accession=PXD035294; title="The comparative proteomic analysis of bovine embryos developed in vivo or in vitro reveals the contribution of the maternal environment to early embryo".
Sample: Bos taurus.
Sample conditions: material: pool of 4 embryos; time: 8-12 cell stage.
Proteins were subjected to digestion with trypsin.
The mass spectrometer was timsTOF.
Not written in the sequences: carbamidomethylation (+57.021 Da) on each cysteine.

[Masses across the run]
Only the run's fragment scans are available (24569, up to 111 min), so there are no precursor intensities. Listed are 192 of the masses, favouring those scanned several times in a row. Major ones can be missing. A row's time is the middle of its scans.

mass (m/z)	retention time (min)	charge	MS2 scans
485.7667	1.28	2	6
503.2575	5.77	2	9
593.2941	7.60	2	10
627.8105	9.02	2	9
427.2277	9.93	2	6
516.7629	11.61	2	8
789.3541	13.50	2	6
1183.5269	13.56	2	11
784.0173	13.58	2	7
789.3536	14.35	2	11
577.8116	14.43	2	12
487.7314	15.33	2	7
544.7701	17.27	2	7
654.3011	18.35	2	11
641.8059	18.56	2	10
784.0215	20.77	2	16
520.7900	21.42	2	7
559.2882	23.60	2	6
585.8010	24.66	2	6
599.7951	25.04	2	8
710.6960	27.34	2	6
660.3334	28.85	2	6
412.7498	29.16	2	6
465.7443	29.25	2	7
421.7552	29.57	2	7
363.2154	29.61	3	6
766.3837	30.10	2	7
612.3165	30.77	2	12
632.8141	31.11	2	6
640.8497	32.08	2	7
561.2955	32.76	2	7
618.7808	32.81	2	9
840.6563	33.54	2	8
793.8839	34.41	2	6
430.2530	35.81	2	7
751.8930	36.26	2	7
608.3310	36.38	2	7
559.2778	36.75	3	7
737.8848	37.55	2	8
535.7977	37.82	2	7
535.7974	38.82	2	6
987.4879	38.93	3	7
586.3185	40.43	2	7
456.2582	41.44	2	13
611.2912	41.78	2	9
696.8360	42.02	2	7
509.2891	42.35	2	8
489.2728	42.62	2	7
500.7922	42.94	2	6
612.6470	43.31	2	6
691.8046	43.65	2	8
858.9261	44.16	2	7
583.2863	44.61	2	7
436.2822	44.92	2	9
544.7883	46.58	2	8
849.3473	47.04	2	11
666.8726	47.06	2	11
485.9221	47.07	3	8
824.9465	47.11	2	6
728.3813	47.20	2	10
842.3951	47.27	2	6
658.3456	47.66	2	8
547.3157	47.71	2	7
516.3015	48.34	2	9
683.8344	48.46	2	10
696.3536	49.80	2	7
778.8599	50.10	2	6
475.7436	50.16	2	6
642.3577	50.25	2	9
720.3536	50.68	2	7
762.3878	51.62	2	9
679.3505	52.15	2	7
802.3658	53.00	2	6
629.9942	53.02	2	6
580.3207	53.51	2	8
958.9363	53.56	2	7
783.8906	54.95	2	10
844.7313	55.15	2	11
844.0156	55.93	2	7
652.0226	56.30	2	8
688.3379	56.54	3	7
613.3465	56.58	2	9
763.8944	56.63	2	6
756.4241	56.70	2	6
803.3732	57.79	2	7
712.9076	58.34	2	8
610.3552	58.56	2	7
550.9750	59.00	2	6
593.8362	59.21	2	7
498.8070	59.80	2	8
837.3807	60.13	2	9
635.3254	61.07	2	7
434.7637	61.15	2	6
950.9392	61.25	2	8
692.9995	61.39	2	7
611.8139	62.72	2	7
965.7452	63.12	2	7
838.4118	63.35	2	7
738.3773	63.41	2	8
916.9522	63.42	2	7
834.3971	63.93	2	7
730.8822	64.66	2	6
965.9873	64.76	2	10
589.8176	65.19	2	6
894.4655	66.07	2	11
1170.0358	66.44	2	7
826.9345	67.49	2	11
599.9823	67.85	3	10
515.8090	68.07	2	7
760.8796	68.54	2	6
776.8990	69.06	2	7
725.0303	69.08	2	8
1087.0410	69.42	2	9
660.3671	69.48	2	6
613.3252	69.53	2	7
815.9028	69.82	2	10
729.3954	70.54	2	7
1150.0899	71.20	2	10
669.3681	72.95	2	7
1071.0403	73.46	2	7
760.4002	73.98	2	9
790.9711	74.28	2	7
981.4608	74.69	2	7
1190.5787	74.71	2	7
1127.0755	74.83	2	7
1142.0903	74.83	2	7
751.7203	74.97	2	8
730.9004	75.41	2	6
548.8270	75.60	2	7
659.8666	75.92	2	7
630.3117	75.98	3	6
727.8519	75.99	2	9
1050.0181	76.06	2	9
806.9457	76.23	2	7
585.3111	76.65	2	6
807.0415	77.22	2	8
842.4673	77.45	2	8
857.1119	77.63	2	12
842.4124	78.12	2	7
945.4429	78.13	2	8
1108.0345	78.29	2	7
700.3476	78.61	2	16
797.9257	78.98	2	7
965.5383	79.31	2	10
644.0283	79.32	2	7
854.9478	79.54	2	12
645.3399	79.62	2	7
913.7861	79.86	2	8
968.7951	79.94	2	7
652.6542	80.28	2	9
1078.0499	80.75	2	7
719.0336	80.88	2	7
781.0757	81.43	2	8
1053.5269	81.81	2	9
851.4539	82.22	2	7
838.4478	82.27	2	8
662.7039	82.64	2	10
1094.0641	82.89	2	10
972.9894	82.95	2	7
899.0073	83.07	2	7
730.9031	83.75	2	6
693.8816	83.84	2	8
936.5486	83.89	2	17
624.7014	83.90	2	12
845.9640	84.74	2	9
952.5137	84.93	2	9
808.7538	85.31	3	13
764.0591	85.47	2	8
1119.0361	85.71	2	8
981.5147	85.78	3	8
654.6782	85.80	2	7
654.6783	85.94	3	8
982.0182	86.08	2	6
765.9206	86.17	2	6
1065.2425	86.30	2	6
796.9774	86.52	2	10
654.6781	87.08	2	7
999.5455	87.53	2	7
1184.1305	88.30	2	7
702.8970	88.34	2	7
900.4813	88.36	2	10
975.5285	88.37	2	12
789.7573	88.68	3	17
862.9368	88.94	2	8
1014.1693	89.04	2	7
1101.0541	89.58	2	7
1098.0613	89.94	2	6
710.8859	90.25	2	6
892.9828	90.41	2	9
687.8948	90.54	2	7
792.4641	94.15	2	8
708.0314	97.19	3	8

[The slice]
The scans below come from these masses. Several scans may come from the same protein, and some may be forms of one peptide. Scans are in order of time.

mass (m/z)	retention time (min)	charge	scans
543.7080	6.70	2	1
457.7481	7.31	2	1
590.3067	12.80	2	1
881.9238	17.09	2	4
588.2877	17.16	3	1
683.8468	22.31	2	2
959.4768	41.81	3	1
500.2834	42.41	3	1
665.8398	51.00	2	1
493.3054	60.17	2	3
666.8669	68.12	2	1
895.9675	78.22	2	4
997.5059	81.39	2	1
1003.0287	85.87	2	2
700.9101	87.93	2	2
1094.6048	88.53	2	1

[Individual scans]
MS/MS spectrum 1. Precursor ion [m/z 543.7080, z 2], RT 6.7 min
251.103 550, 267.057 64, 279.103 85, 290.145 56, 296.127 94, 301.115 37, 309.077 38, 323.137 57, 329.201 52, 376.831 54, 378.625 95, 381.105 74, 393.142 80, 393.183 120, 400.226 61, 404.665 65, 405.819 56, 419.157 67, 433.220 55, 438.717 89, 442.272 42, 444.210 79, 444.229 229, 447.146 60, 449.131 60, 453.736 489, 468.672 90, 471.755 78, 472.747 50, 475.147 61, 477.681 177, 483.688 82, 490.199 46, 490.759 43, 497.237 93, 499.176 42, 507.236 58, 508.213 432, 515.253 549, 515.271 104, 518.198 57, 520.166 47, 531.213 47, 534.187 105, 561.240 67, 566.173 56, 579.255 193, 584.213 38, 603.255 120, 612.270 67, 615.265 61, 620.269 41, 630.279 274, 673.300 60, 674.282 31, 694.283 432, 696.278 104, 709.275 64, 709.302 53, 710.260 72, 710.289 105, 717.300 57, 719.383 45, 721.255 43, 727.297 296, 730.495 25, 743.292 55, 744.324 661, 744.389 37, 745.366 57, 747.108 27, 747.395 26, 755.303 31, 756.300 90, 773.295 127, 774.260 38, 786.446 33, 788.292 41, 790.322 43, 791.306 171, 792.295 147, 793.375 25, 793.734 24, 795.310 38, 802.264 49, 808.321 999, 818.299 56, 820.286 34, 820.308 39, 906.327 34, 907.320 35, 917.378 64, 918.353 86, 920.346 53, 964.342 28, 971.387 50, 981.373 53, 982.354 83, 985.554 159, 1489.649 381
Plausible peptides: {"DYNDADM(ox)AR": "99%"}
Marked peaks:
ion	m/z
y4	508.213
y5	579.255
y6	694.283
y7	808.321
y7++	404.665
y8	971.387
b2	279.103
b3	393.142
y4-H2O	490.199
y5-CH4SO	515.253
y5-H2O	561.240
y6-CH4SO	630.279
y7-CH4SO	744.324
y7-H2O	790.322
y7-NH3	791.306
y8-NH3++	477.681
a2	251.103
int(NDA)	301.115
int(DADM(ox))	449.131

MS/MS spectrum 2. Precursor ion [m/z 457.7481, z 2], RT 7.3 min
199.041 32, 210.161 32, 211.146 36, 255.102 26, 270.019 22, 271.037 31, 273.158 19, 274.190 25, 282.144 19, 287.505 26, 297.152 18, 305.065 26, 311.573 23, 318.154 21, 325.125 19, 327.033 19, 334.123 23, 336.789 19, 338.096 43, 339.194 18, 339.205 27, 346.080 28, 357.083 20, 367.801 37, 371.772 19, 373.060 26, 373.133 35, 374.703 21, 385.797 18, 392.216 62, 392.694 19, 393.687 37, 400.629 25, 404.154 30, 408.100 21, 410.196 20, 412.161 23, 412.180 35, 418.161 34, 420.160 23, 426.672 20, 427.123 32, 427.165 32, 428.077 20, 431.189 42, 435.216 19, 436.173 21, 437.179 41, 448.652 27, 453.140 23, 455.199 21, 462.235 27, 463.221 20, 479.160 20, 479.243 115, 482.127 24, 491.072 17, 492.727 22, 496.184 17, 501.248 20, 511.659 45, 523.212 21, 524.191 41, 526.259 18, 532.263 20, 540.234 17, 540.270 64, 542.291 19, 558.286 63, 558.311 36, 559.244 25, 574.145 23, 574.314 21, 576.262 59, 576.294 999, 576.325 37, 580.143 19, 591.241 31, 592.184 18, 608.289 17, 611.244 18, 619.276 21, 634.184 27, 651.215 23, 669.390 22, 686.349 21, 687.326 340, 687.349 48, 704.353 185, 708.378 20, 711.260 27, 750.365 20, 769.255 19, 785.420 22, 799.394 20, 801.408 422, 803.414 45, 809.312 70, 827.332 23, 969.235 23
Plausible peptides: {"LPQPSGTSK": "99%"}
Marked peaks:
ion	m/z
y4	392.216
y5	479.243
y6	576.294
y7	704.353
y8	801.408
b2	211.146
b3	339.205
y6-H2O	558.286
y7-H2O	686.349
y7-NH3	687.326
y8-NH3++	392.694
b8-H2O	750.365

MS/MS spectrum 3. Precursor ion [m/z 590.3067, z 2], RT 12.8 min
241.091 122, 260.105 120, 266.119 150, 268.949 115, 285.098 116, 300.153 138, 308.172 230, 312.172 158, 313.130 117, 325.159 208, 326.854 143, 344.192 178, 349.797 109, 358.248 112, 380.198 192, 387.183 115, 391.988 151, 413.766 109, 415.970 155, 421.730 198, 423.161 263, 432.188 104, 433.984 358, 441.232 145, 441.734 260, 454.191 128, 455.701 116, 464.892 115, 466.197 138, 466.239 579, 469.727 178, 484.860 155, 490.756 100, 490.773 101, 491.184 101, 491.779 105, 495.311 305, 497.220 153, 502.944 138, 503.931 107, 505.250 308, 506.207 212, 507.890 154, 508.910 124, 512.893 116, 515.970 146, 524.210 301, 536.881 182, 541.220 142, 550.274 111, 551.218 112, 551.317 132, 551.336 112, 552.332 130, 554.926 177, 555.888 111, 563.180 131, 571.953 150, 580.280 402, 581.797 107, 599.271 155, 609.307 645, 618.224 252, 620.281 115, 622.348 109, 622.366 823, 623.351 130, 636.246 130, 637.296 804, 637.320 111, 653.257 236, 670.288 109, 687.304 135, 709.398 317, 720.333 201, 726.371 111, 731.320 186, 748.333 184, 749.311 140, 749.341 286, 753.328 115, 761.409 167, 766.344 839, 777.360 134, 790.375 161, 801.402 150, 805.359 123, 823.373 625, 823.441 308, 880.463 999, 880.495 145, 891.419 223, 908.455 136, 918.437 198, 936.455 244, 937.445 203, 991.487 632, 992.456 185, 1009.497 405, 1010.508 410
Plausible peptides: {"GIEGNSAGHLPK": "99%"}
Marked peaks:
ion	m/z
y5	551.336
y6	622.366
y7	709.398
y8	823.441
y9	880.463
y10	1009.497
y10++	505.250
b3	300.153
b9	823.373
b10	936.455
y10-H2O	991.487
b5-NH3	454.191
b6-NH3	541.220
b9-H2O	805.359
b10-H2O	918.437
a10	908.455
parent-NH3++	581.797
int(GHL)	308.172
y10 isotope	1010.508

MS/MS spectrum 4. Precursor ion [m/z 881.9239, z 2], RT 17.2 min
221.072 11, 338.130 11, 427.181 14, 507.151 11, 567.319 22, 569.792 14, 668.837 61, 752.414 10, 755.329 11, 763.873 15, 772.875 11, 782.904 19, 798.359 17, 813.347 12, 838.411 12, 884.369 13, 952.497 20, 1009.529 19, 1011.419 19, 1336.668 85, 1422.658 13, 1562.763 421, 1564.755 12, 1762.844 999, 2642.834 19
Plausible peptides: {"AEPEPTEGAEGKPEPPK": "99%"}
Marked peaks:
ion	m/z
y5	567.319
y9	952.497
y10	1009.529
y11++	569.792
y13	1336.668
y13++	668.837
y15	1562.763
b4	427.181
b10	1011.419
b14	1422.658
y15-H2O++	772.875
parent	1762.844

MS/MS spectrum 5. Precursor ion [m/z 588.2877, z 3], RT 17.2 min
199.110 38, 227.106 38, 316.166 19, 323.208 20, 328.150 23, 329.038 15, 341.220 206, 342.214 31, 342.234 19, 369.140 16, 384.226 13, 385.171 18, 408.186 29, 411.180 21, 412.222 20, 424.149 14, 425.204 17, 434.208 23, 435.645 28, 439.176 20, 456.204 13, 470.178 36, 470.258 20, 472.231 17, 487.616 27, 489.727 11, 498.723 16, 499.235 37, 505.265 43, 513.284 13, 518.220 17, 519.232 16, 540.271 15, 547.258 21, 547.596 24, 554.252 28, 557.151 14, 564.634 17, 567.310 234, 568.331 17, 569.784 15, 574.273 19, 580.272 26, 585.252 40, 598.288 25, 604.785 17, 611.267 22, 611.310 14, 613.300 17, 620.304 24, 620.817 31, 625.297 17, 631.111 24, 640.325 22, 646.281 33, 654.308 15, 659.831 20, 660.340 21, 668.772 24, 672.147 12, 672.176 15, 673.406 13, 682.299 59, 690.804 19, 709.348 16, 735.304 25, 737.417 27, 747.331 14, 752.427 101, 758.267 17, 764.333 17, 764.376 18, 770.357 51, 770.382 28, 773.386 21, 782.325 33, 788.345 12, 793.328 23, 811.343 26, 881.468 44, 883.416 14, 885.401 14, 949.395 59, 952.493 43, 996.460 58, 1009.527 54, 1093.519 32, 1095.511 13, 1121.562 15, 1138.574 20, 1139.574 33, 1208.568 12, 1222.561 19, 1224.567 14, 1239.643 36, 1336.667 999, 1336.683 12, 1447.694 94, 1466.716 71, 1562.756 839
Same neutral mass as scan 4, at another charge and at about the same time. The peaks in common include scan 4's y5, y9, y10, y11++, y13 and y15.
Plausible peptides: {"AEPEPTEGAEGKPEPPK": "99%"}
Marked peaks:
ion	m/z
y3	341.220
y4	470.258
y5	567.310
y7	752.427
y8	881.468
y9	952.493
y10	1009.527
y10++	505.265
y11	1138.574
y11++	569.784
y12++	620.304
y13	1336.667
y15	1562.756
b8	811.343
y3-H2O	323.208
y11-NH3	1121.562
y12-H2O++	611.310
y13-H2O++	659.831
y14-H2O	1447.694
y15-NH3++	773.386
b8-H2O	793.328
int(EPT)	328.150
int(PTEG)	385.171
int(PEPT)	425.204
int(PTEGA)	456.204
int(PTEGAE)	585.252
int(PEPTEG)	611.267

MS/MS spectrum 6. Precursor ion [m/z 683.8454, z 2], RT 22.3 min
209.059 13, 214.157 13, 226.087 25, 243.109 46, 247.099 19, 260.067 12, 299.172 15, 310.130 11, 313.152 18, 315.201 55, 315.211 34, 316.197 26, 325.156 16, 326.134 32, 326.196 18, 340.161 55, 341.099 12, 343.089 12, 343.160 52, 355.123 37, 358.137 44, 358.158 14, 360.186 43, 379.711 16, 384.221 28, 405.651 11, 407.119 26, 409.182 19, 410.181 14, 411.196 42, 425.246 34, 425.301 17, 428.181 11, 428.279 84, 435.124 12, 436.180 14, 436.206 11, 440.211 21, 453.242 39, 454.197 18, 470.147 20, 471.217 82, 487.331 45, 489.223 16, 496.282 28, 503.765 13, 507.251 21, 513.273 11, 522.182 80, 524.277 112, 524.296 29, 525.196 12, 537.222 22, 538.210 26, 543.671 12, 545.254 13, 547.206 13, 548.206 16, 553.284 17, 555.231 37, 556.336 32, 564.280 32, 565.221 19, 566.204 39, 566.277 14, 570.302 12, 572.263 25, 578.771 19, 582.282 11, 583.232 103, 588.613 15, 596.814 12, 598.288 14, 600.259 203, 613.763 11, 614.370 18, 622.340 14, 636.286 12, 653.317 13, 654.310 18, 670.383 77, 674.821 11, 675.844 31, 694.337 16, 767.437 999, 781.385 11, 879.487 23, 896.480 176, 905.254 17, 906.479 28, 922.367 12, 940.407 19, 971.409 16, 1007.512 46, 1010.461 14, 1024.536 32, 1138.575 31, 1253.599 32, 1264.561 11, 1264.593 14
Plausible peptides: {"LDNQEPGGQIAPK": "99%"}
Marked peaks:
ion	m/z
y3	315.201
y4	428.279
y5	556.336
y7	670.383
y8	767.437
y8++	384.221
y9	896.480
y10	1024.536
y11	1138.575
y12	1253.599
b3	343.160
b4	471.217
b5	600.259
y10-NH3	1007.512
y10-H2O++	503.765
b3-NH3	326.134
b5-NH3	583.232
a5	572.263
int(NQ)	243.109
int(GQI)	299.172
int(PGGQ)	340.161
int(PGGQI)	453.242
int(PGGQIA)	524.277

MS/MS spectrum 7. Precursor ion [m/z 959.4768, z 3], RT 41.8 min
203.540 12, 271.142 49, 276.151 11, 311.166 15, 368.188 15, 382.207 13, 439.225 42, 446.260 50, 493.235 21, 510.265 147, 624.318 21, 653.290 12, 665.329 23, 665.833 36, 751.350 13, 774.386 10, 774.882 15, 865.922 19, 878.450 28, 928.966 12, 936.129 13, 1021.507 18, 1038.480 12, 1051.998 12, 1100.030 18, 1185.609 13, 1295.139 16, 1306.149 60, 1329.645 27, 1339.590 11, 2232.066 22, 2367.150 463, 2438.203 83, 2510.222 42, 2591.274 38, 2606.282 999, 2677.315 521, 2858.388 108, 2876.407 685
Plausible peptides: {"AQAPAAPADEVKPAETPAANSDQTVAVKE": "90%"}
Marked peaks:
ion	m/z
y2	276.151
y4	446.260
y13	1329.645
y13++	665.329
y21++	1100.030
y23	2367.150
y24	2438.203
y26	2606.282
y27	2677.315
b3	271.142
b4	368.188
b5	439.225
b6	510.265
b11	1021.507
b16++	774.386
b22++	1051.998
y26-NH3++	1295.139
b6-NH3	493.235
parent	2876.407
y13++ isotope	665.833
b16++ isotope	774.882

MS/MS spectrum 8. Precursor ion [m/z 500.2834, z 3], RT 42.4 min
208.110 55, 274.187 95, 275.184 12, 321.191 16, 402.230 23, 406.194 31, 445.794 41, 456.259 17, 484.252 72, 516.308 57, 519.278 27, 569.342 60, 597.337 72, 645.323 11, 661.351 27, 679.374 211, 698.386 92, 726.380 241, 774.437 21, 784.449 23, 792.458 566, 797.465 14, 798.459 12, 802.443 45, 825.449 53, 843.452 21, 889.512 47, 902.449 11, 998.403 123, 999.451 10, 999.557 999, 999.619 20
Plausible peptides: not identified

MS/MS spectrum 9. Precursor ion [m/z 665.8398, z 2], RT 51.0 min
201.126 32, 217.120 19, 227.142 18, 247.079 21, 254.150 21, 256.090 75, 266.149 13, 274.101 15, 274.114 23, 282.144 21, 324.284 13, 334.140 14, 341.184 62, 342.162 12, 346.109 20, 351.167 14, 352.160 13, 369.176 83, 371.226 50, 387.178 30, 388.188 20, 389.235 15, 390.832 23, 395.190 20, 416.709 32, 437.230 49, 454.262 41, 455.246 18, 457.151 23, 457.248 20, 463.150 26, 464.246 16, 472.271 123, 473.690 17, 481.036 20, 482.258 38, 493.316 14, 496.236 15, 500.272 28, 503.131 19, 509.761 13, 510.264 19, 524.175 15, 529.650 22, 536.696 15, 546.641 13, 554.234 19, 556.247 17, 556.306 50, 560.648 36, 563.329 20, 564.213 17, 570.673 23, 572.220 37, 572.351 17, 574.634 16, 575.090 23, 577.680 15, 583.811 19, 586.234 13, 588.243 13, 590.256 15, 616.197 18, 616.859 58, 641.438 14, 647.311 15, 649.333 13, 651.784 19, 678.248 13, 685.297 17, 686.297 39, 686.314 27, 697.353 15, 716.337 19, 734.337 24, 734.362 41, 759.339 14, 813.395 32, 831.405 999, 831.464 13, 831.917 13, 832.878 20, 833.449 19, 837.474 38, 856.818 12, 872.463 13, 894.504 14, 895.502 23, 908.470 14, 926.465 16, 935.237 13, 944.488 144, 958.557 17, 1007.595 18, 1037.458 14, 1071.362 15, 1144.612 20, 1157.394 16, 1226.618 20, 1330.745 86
Plausible peptides: {"GESLLPSEEELK": "99%"}
Marked peaks:
ion	m/z
y3	389.235
y5	647.311
y6	734.362
y7	831.405
y8	944.488
y10	1144.612
b3	274.101
b4	387.178
b5	500.272
b8	813.395
y3-H2O	371.226
y6-H2O	716.337
y8-H2O	926.465
y8-NH3++	464.246
b3-H2O	256.090
b4-H2O	369.176
b5-H2O	482.258
a5	472.271
int(PSEEE)	572.220
int(PSEEEL)	685.297

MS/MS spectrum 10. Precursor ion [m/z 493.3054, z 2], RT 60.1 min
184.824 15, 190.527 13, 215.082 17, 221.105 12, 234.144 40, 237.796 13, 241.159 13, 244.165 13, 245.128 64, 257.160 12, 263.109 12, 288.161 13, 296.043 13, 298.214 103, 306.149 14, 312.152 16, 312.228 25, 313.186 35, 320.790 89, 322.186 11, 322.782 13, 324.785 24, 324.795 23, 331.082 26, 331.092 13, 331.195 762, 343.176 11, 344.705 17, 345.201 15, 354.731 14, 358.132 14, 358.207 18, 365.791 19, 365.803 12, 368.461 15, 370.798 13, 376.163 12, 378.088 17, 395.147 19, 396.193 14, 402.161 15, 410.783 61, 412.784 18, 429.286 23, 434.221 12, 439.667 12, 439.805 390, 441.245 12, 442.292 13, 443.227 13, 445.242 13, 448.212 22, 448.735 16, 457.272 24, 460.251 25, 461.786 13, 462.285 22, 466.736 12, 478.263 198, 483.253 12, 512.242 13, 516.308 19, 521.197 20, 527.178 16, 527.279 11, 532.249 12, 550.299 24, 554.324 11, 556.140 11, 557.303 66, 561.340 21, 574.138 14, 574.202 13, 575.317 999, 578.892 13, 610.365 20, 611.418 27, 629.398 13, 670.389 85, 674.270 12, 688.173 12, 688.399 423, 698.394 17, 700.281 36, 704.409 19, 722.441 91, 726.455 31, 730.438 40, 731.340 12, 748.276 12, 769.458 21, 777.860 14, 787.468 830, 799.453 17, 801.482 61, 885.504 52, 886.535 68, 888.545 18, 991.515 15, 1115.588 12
Plausible peptides: {"VVVLPFPSK": "99%"}
Marked peaks:
ion	m/z
y2	234.144
y3	331.195
y4	478.263
y5	575.317
y5++	288.161
y6	688.399
y6++	344.705
y7	787.468
y8	886.535
b3	298.214
y3-H2O	313.186
y4-H2O	460.251
y5-H2O	557.303
y6-H2O	670.389
y7-H2O	769.458
int(PF)	245.128
int(VVL)	312.228

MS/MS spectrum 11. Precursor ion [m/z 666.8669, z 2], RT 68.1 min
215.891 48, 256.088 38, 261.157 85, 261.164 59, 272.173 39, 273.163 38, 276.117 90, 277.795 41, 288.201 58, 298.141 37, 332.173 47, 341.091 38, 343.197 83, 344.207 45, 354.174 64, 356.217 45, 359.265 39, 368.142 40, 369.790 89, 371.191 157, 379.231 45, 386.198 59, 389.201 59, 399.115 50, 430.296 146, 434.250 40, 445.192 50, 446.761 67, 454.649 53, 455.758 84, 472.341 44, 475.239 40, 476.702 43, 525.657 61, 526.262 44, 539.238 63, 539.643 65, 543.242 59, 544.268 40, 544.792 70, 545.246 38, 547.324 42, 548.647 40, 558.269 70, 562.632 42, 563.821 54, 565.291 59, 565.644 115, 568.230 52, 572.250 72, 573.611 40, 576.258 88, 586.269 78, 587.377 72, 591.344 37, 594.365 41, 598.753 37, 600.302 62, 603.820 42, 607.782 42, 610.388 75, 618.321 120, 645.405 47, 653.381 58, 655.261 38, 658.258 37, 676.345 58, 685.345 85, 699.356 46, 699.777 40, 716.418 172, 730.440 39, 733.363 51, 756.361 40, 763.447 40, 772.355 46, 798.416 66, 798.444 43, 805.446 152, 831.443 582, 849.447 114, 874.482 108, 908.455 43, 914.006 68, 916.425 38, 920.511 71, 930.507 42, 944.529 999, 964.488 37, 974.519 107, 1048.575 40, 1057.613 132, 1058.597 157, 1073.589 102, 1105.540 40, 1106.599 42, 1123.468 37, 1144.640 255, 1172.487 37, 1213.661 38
Plausible peptides: {"TSSILDEDIVLK": "99%"}
Marked peaks:
ion	m/z
y3	359.265
y5	587.377
y6	716.418
y7	831.443
y8	944.529
y9	1057.613
y10	1144.640
b3	276.117
b4	389.201
y10-H2O++	563.821
y11-H2O	1213.661
b4-H2O	371.191

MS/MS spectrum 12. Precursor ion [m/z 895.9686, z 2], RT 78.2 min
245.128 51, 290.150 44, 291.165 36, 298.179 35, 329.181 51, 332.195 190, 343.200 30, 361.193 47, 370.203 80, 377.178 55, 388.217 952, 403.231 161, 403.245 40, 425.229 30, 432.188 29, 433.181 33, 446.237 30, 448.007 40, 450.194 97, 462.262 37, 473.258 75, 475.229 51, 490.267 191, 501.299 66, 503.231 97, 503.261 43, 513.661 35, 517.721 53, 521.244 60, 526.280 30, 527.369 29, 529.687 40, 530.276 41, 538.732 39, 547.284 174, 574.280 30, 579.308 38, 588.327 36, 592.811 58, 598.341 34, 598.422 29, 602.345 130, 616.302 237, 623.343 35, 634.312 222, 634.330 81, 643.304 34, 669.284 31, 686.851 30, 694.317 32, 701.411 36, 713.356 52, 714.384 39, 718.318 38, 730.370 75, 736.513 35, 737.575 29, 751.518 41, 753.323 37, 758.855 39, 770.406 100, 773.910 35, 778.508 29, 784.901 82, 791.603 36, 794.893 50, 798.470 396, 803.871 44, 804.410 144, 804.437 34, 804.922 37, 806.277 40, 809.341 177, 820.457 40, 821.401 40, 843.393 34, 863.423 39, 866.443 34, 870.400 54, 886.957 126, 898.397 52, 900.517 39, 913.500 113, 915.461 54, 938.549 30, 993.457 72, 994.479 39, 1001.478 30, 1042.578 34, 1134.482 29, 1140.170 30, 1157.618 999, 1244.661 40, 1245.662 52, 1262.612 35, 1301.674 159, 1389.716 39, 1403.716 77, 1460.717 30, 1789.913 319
Plausible peptides: {"AIFASGSPFDPVTLPSGK": "99%"}
Marked peaks:
ion	m/z
y3	291.165
y4	388.217
y5	501.299
y6	602.345
y7	701.411
y8	798.470
y9	913.500
y11	1157.618
y11++	579.308
y12	1244.661
y13	1301.674
y15++	730.370
b3	332.195
b4	403.231
b5	490.267
b6	547.284
b7	634.312
b10	993.457
b14	1403.716
y4-H2O	370.203
y16-H2O++	794.893
b7-H2O	616.302
b8-H2O	713.356
parent-H2O++	886.957
int(PF)	245.128
y12 isotope	1245.662

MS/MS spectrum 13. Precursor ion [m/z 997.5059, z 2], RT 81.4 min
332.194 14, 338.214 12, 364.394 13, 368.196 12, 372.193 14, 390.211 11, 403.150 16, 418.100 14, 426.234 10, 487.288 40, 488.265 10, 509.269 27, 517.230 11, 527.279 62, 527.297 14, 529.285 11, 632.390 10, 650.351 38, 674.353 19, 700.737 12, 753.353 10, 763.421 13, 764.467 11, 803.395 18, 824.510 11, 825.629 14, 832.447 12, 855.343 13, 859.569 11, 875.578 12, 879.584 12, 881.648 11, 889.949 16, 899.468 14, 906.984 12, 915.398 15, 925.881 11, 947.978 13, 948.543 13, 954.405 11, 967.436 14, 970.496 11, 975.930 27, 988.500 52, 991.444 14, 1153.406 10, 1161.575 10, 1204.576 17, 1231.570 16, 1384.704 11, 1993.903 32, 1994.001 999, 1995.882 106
Plausible peptides: {"TPQSLFEEDALLYGPVSK": "90%"}
Marked peaks:
ion	m/z
y5	487.288
y6	650.351
y7	763.421
b5	527.279
b6	674.353
b7	803.395
b11	1231.570
y16-NH3++	889.949
b5-H2O	509.269
b8-NH3	915.398
parent-H2O++	988.500
parent	1994.001

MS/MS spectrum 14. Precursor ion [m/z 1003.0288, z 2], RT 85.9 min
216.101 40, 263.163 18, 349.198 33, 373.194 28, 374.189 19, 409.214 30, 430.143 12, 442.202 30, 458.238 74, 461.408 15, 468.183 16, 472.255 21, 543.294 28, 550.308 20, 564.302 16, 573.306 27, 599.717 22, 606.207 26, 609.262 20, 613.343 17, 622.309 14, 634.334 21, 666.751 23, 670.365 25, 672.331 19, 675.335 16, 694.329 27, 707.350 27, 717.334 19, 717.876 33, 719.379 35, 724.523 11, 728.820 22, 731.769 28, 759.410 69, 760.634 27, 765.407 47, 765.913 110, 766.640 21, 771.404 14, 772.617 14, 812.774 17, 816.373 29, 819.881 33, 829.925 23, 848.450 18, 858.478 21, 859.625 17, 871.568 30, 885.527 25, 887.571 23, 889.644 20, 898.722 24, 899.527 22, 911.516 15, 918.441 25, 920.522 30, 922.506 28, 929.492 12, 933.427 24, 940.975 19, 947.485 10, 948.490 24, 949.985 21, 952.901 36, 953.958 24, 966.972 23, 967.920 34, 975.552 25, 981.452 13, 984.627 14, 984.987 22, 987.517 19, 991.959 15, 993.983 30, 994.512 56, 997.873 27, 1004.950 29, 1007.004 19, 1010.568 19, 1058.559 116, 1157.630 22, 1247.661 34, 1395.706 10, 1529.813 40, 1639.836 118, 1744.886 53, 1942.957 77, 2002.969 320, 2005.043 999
Plausible peptides: {"FLSQPFQVAEVFTGHLGK": "99%"}
Marked peaks:
ion	m/z
y7	759.410
y8	858.478
y9	987.517
y10	1058.559
y11	1157.630
y14	1529.813
y14++	765.407
y16	1744.886
y17++	929.492
b5	573.306
b8	947.485
y12-H2O++	634.334
y15-H2O	1639.836
b4-H2O	458.238
parent-NH3++	994.512
parent	2005.043

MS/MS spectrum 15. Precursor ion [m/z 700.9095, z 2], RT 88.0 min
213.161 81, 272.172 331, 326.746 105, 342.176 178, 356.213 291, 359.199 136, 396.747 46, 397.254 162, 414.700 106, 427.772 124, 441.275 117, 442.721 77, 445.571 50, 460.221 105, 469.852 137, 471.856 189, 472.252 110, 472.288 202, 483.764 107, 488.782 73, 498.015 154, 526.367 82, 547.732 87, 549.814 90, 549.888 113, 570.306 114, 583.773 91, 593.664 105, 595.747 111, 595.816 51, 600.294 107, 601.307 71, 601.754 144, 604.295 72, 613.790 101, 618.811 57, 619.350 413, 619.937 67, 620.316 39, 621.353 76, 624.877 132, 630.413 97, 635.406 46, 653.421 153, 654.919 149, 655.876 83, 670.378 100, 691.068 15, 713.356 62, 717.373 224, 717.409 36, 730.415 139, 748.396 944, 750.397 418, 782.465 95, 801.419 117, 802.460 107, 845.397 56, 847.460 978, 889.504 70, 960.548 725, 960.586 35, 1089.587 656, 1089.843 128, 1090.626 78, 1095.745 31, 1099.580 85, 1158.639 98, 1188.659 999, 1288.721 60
Plausible peptides: {"IVVELVEFISPR": "99%"}
Marked peaks:
ion	m/z
y2	272.172
y3	359.199
y4	472.288
y5	619.350
y6	748.396
y7	847.460
y8	960.548
y9	1089.587
y10	1188.659
b2	213.161
b4	441.275
b6	653.421
b7	782.465
y3-NH3	342.176
b6-H2O	635.406

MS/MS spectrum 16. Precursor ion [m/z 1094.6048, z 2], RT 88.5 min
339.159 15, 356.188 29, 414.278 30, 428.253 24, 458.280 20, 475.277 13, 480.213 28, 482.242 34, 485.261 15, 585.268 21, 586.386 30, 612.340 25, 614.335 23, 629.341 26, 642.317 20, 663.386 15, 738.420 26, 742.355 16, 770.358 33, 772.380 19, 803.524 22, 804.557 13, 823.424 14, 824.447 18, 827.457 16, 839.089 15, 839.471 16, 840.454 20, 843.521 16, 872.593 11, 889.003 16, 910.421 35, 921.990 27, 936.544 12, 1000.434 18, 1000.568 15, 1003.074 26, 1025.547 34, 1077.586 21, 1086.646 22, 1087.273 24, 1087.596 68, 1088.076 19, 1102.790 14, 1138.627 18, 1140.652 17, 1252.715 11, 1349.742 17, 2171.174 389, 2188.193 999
Plausible peptides: {"QGGLGSINIPLLADLNHQISK": "90%"}
Marked peaks:
ion	m/z
y5	612.340
y7	839.471
y9	1025.547
y10	1138.627
b4	356.188
b9	840.454
b14	1349.742
b6-H2O	482.242
b9-NH3	823.424
parent	2188.193

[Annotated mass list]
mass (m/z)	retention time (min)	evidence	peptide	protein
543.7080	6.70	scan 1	DYNDADM(ox)AR	MESD
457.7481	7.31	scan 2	LPQPSGTSK	ZC2HC1A
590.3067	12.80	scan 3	GIEGNSAGHLPK	ZC2HC1A
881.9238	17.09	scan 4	AEPEPTEGAEGKPEPPK	BASP1
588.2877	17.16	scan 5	AEPEPTEGAEGKPEPPK	BASP1
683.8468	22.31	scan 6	LDNQEPGGQIAPK	SERPINF2
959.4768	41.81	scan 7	AQAPAAPADEVKPAETPAANSDQTVAVKE	BASP1
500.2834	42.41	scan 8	no label	-
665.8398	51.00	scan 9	GESLLPSEEELK	NGLY1
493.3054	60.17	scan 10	VVVLPFPSK	FETUB
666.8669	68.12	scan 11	TSSILDEDIVLK	EDRF1
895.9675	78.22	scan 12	AIFASGSPFDPVTLPSGK	ME1
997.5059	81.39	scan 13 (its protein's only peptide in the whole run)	TPQSLFEEDALLYGPVSK	MGME1 (rests on one peptide)
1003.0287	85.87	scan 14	FLSQPFQVAEVFTGHLGK	ATP5F1B
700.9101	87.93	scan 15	IVVELVEFISPR	NGLY1
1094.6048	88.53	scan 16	QGGLGSINIPLLADLNHQISK	PRDX4

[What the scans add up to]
- Scans 2 and 3: 2 peptides of Zinc finger C2HC domain-containing protein 1A (ZC2HC1A, A4FUE7). These scans cover residues 188-196 and 285-296 of its 323 residues.
- Scans 4, 5 and 7: 2 peptides of Brain acid soluble protein 1 (BASP1, P80724). These scans cover residues 88-104 and 199-227 of its 227 residues.
- Scans 9 and 15: 2 peptides of Peptide-N(4)-(N-acetyl-beta-glucosaminyl)asparagine amidase (NGLY1, E1BKB2). These scans cover residues 264-275 and 440-451 of its 657 residues.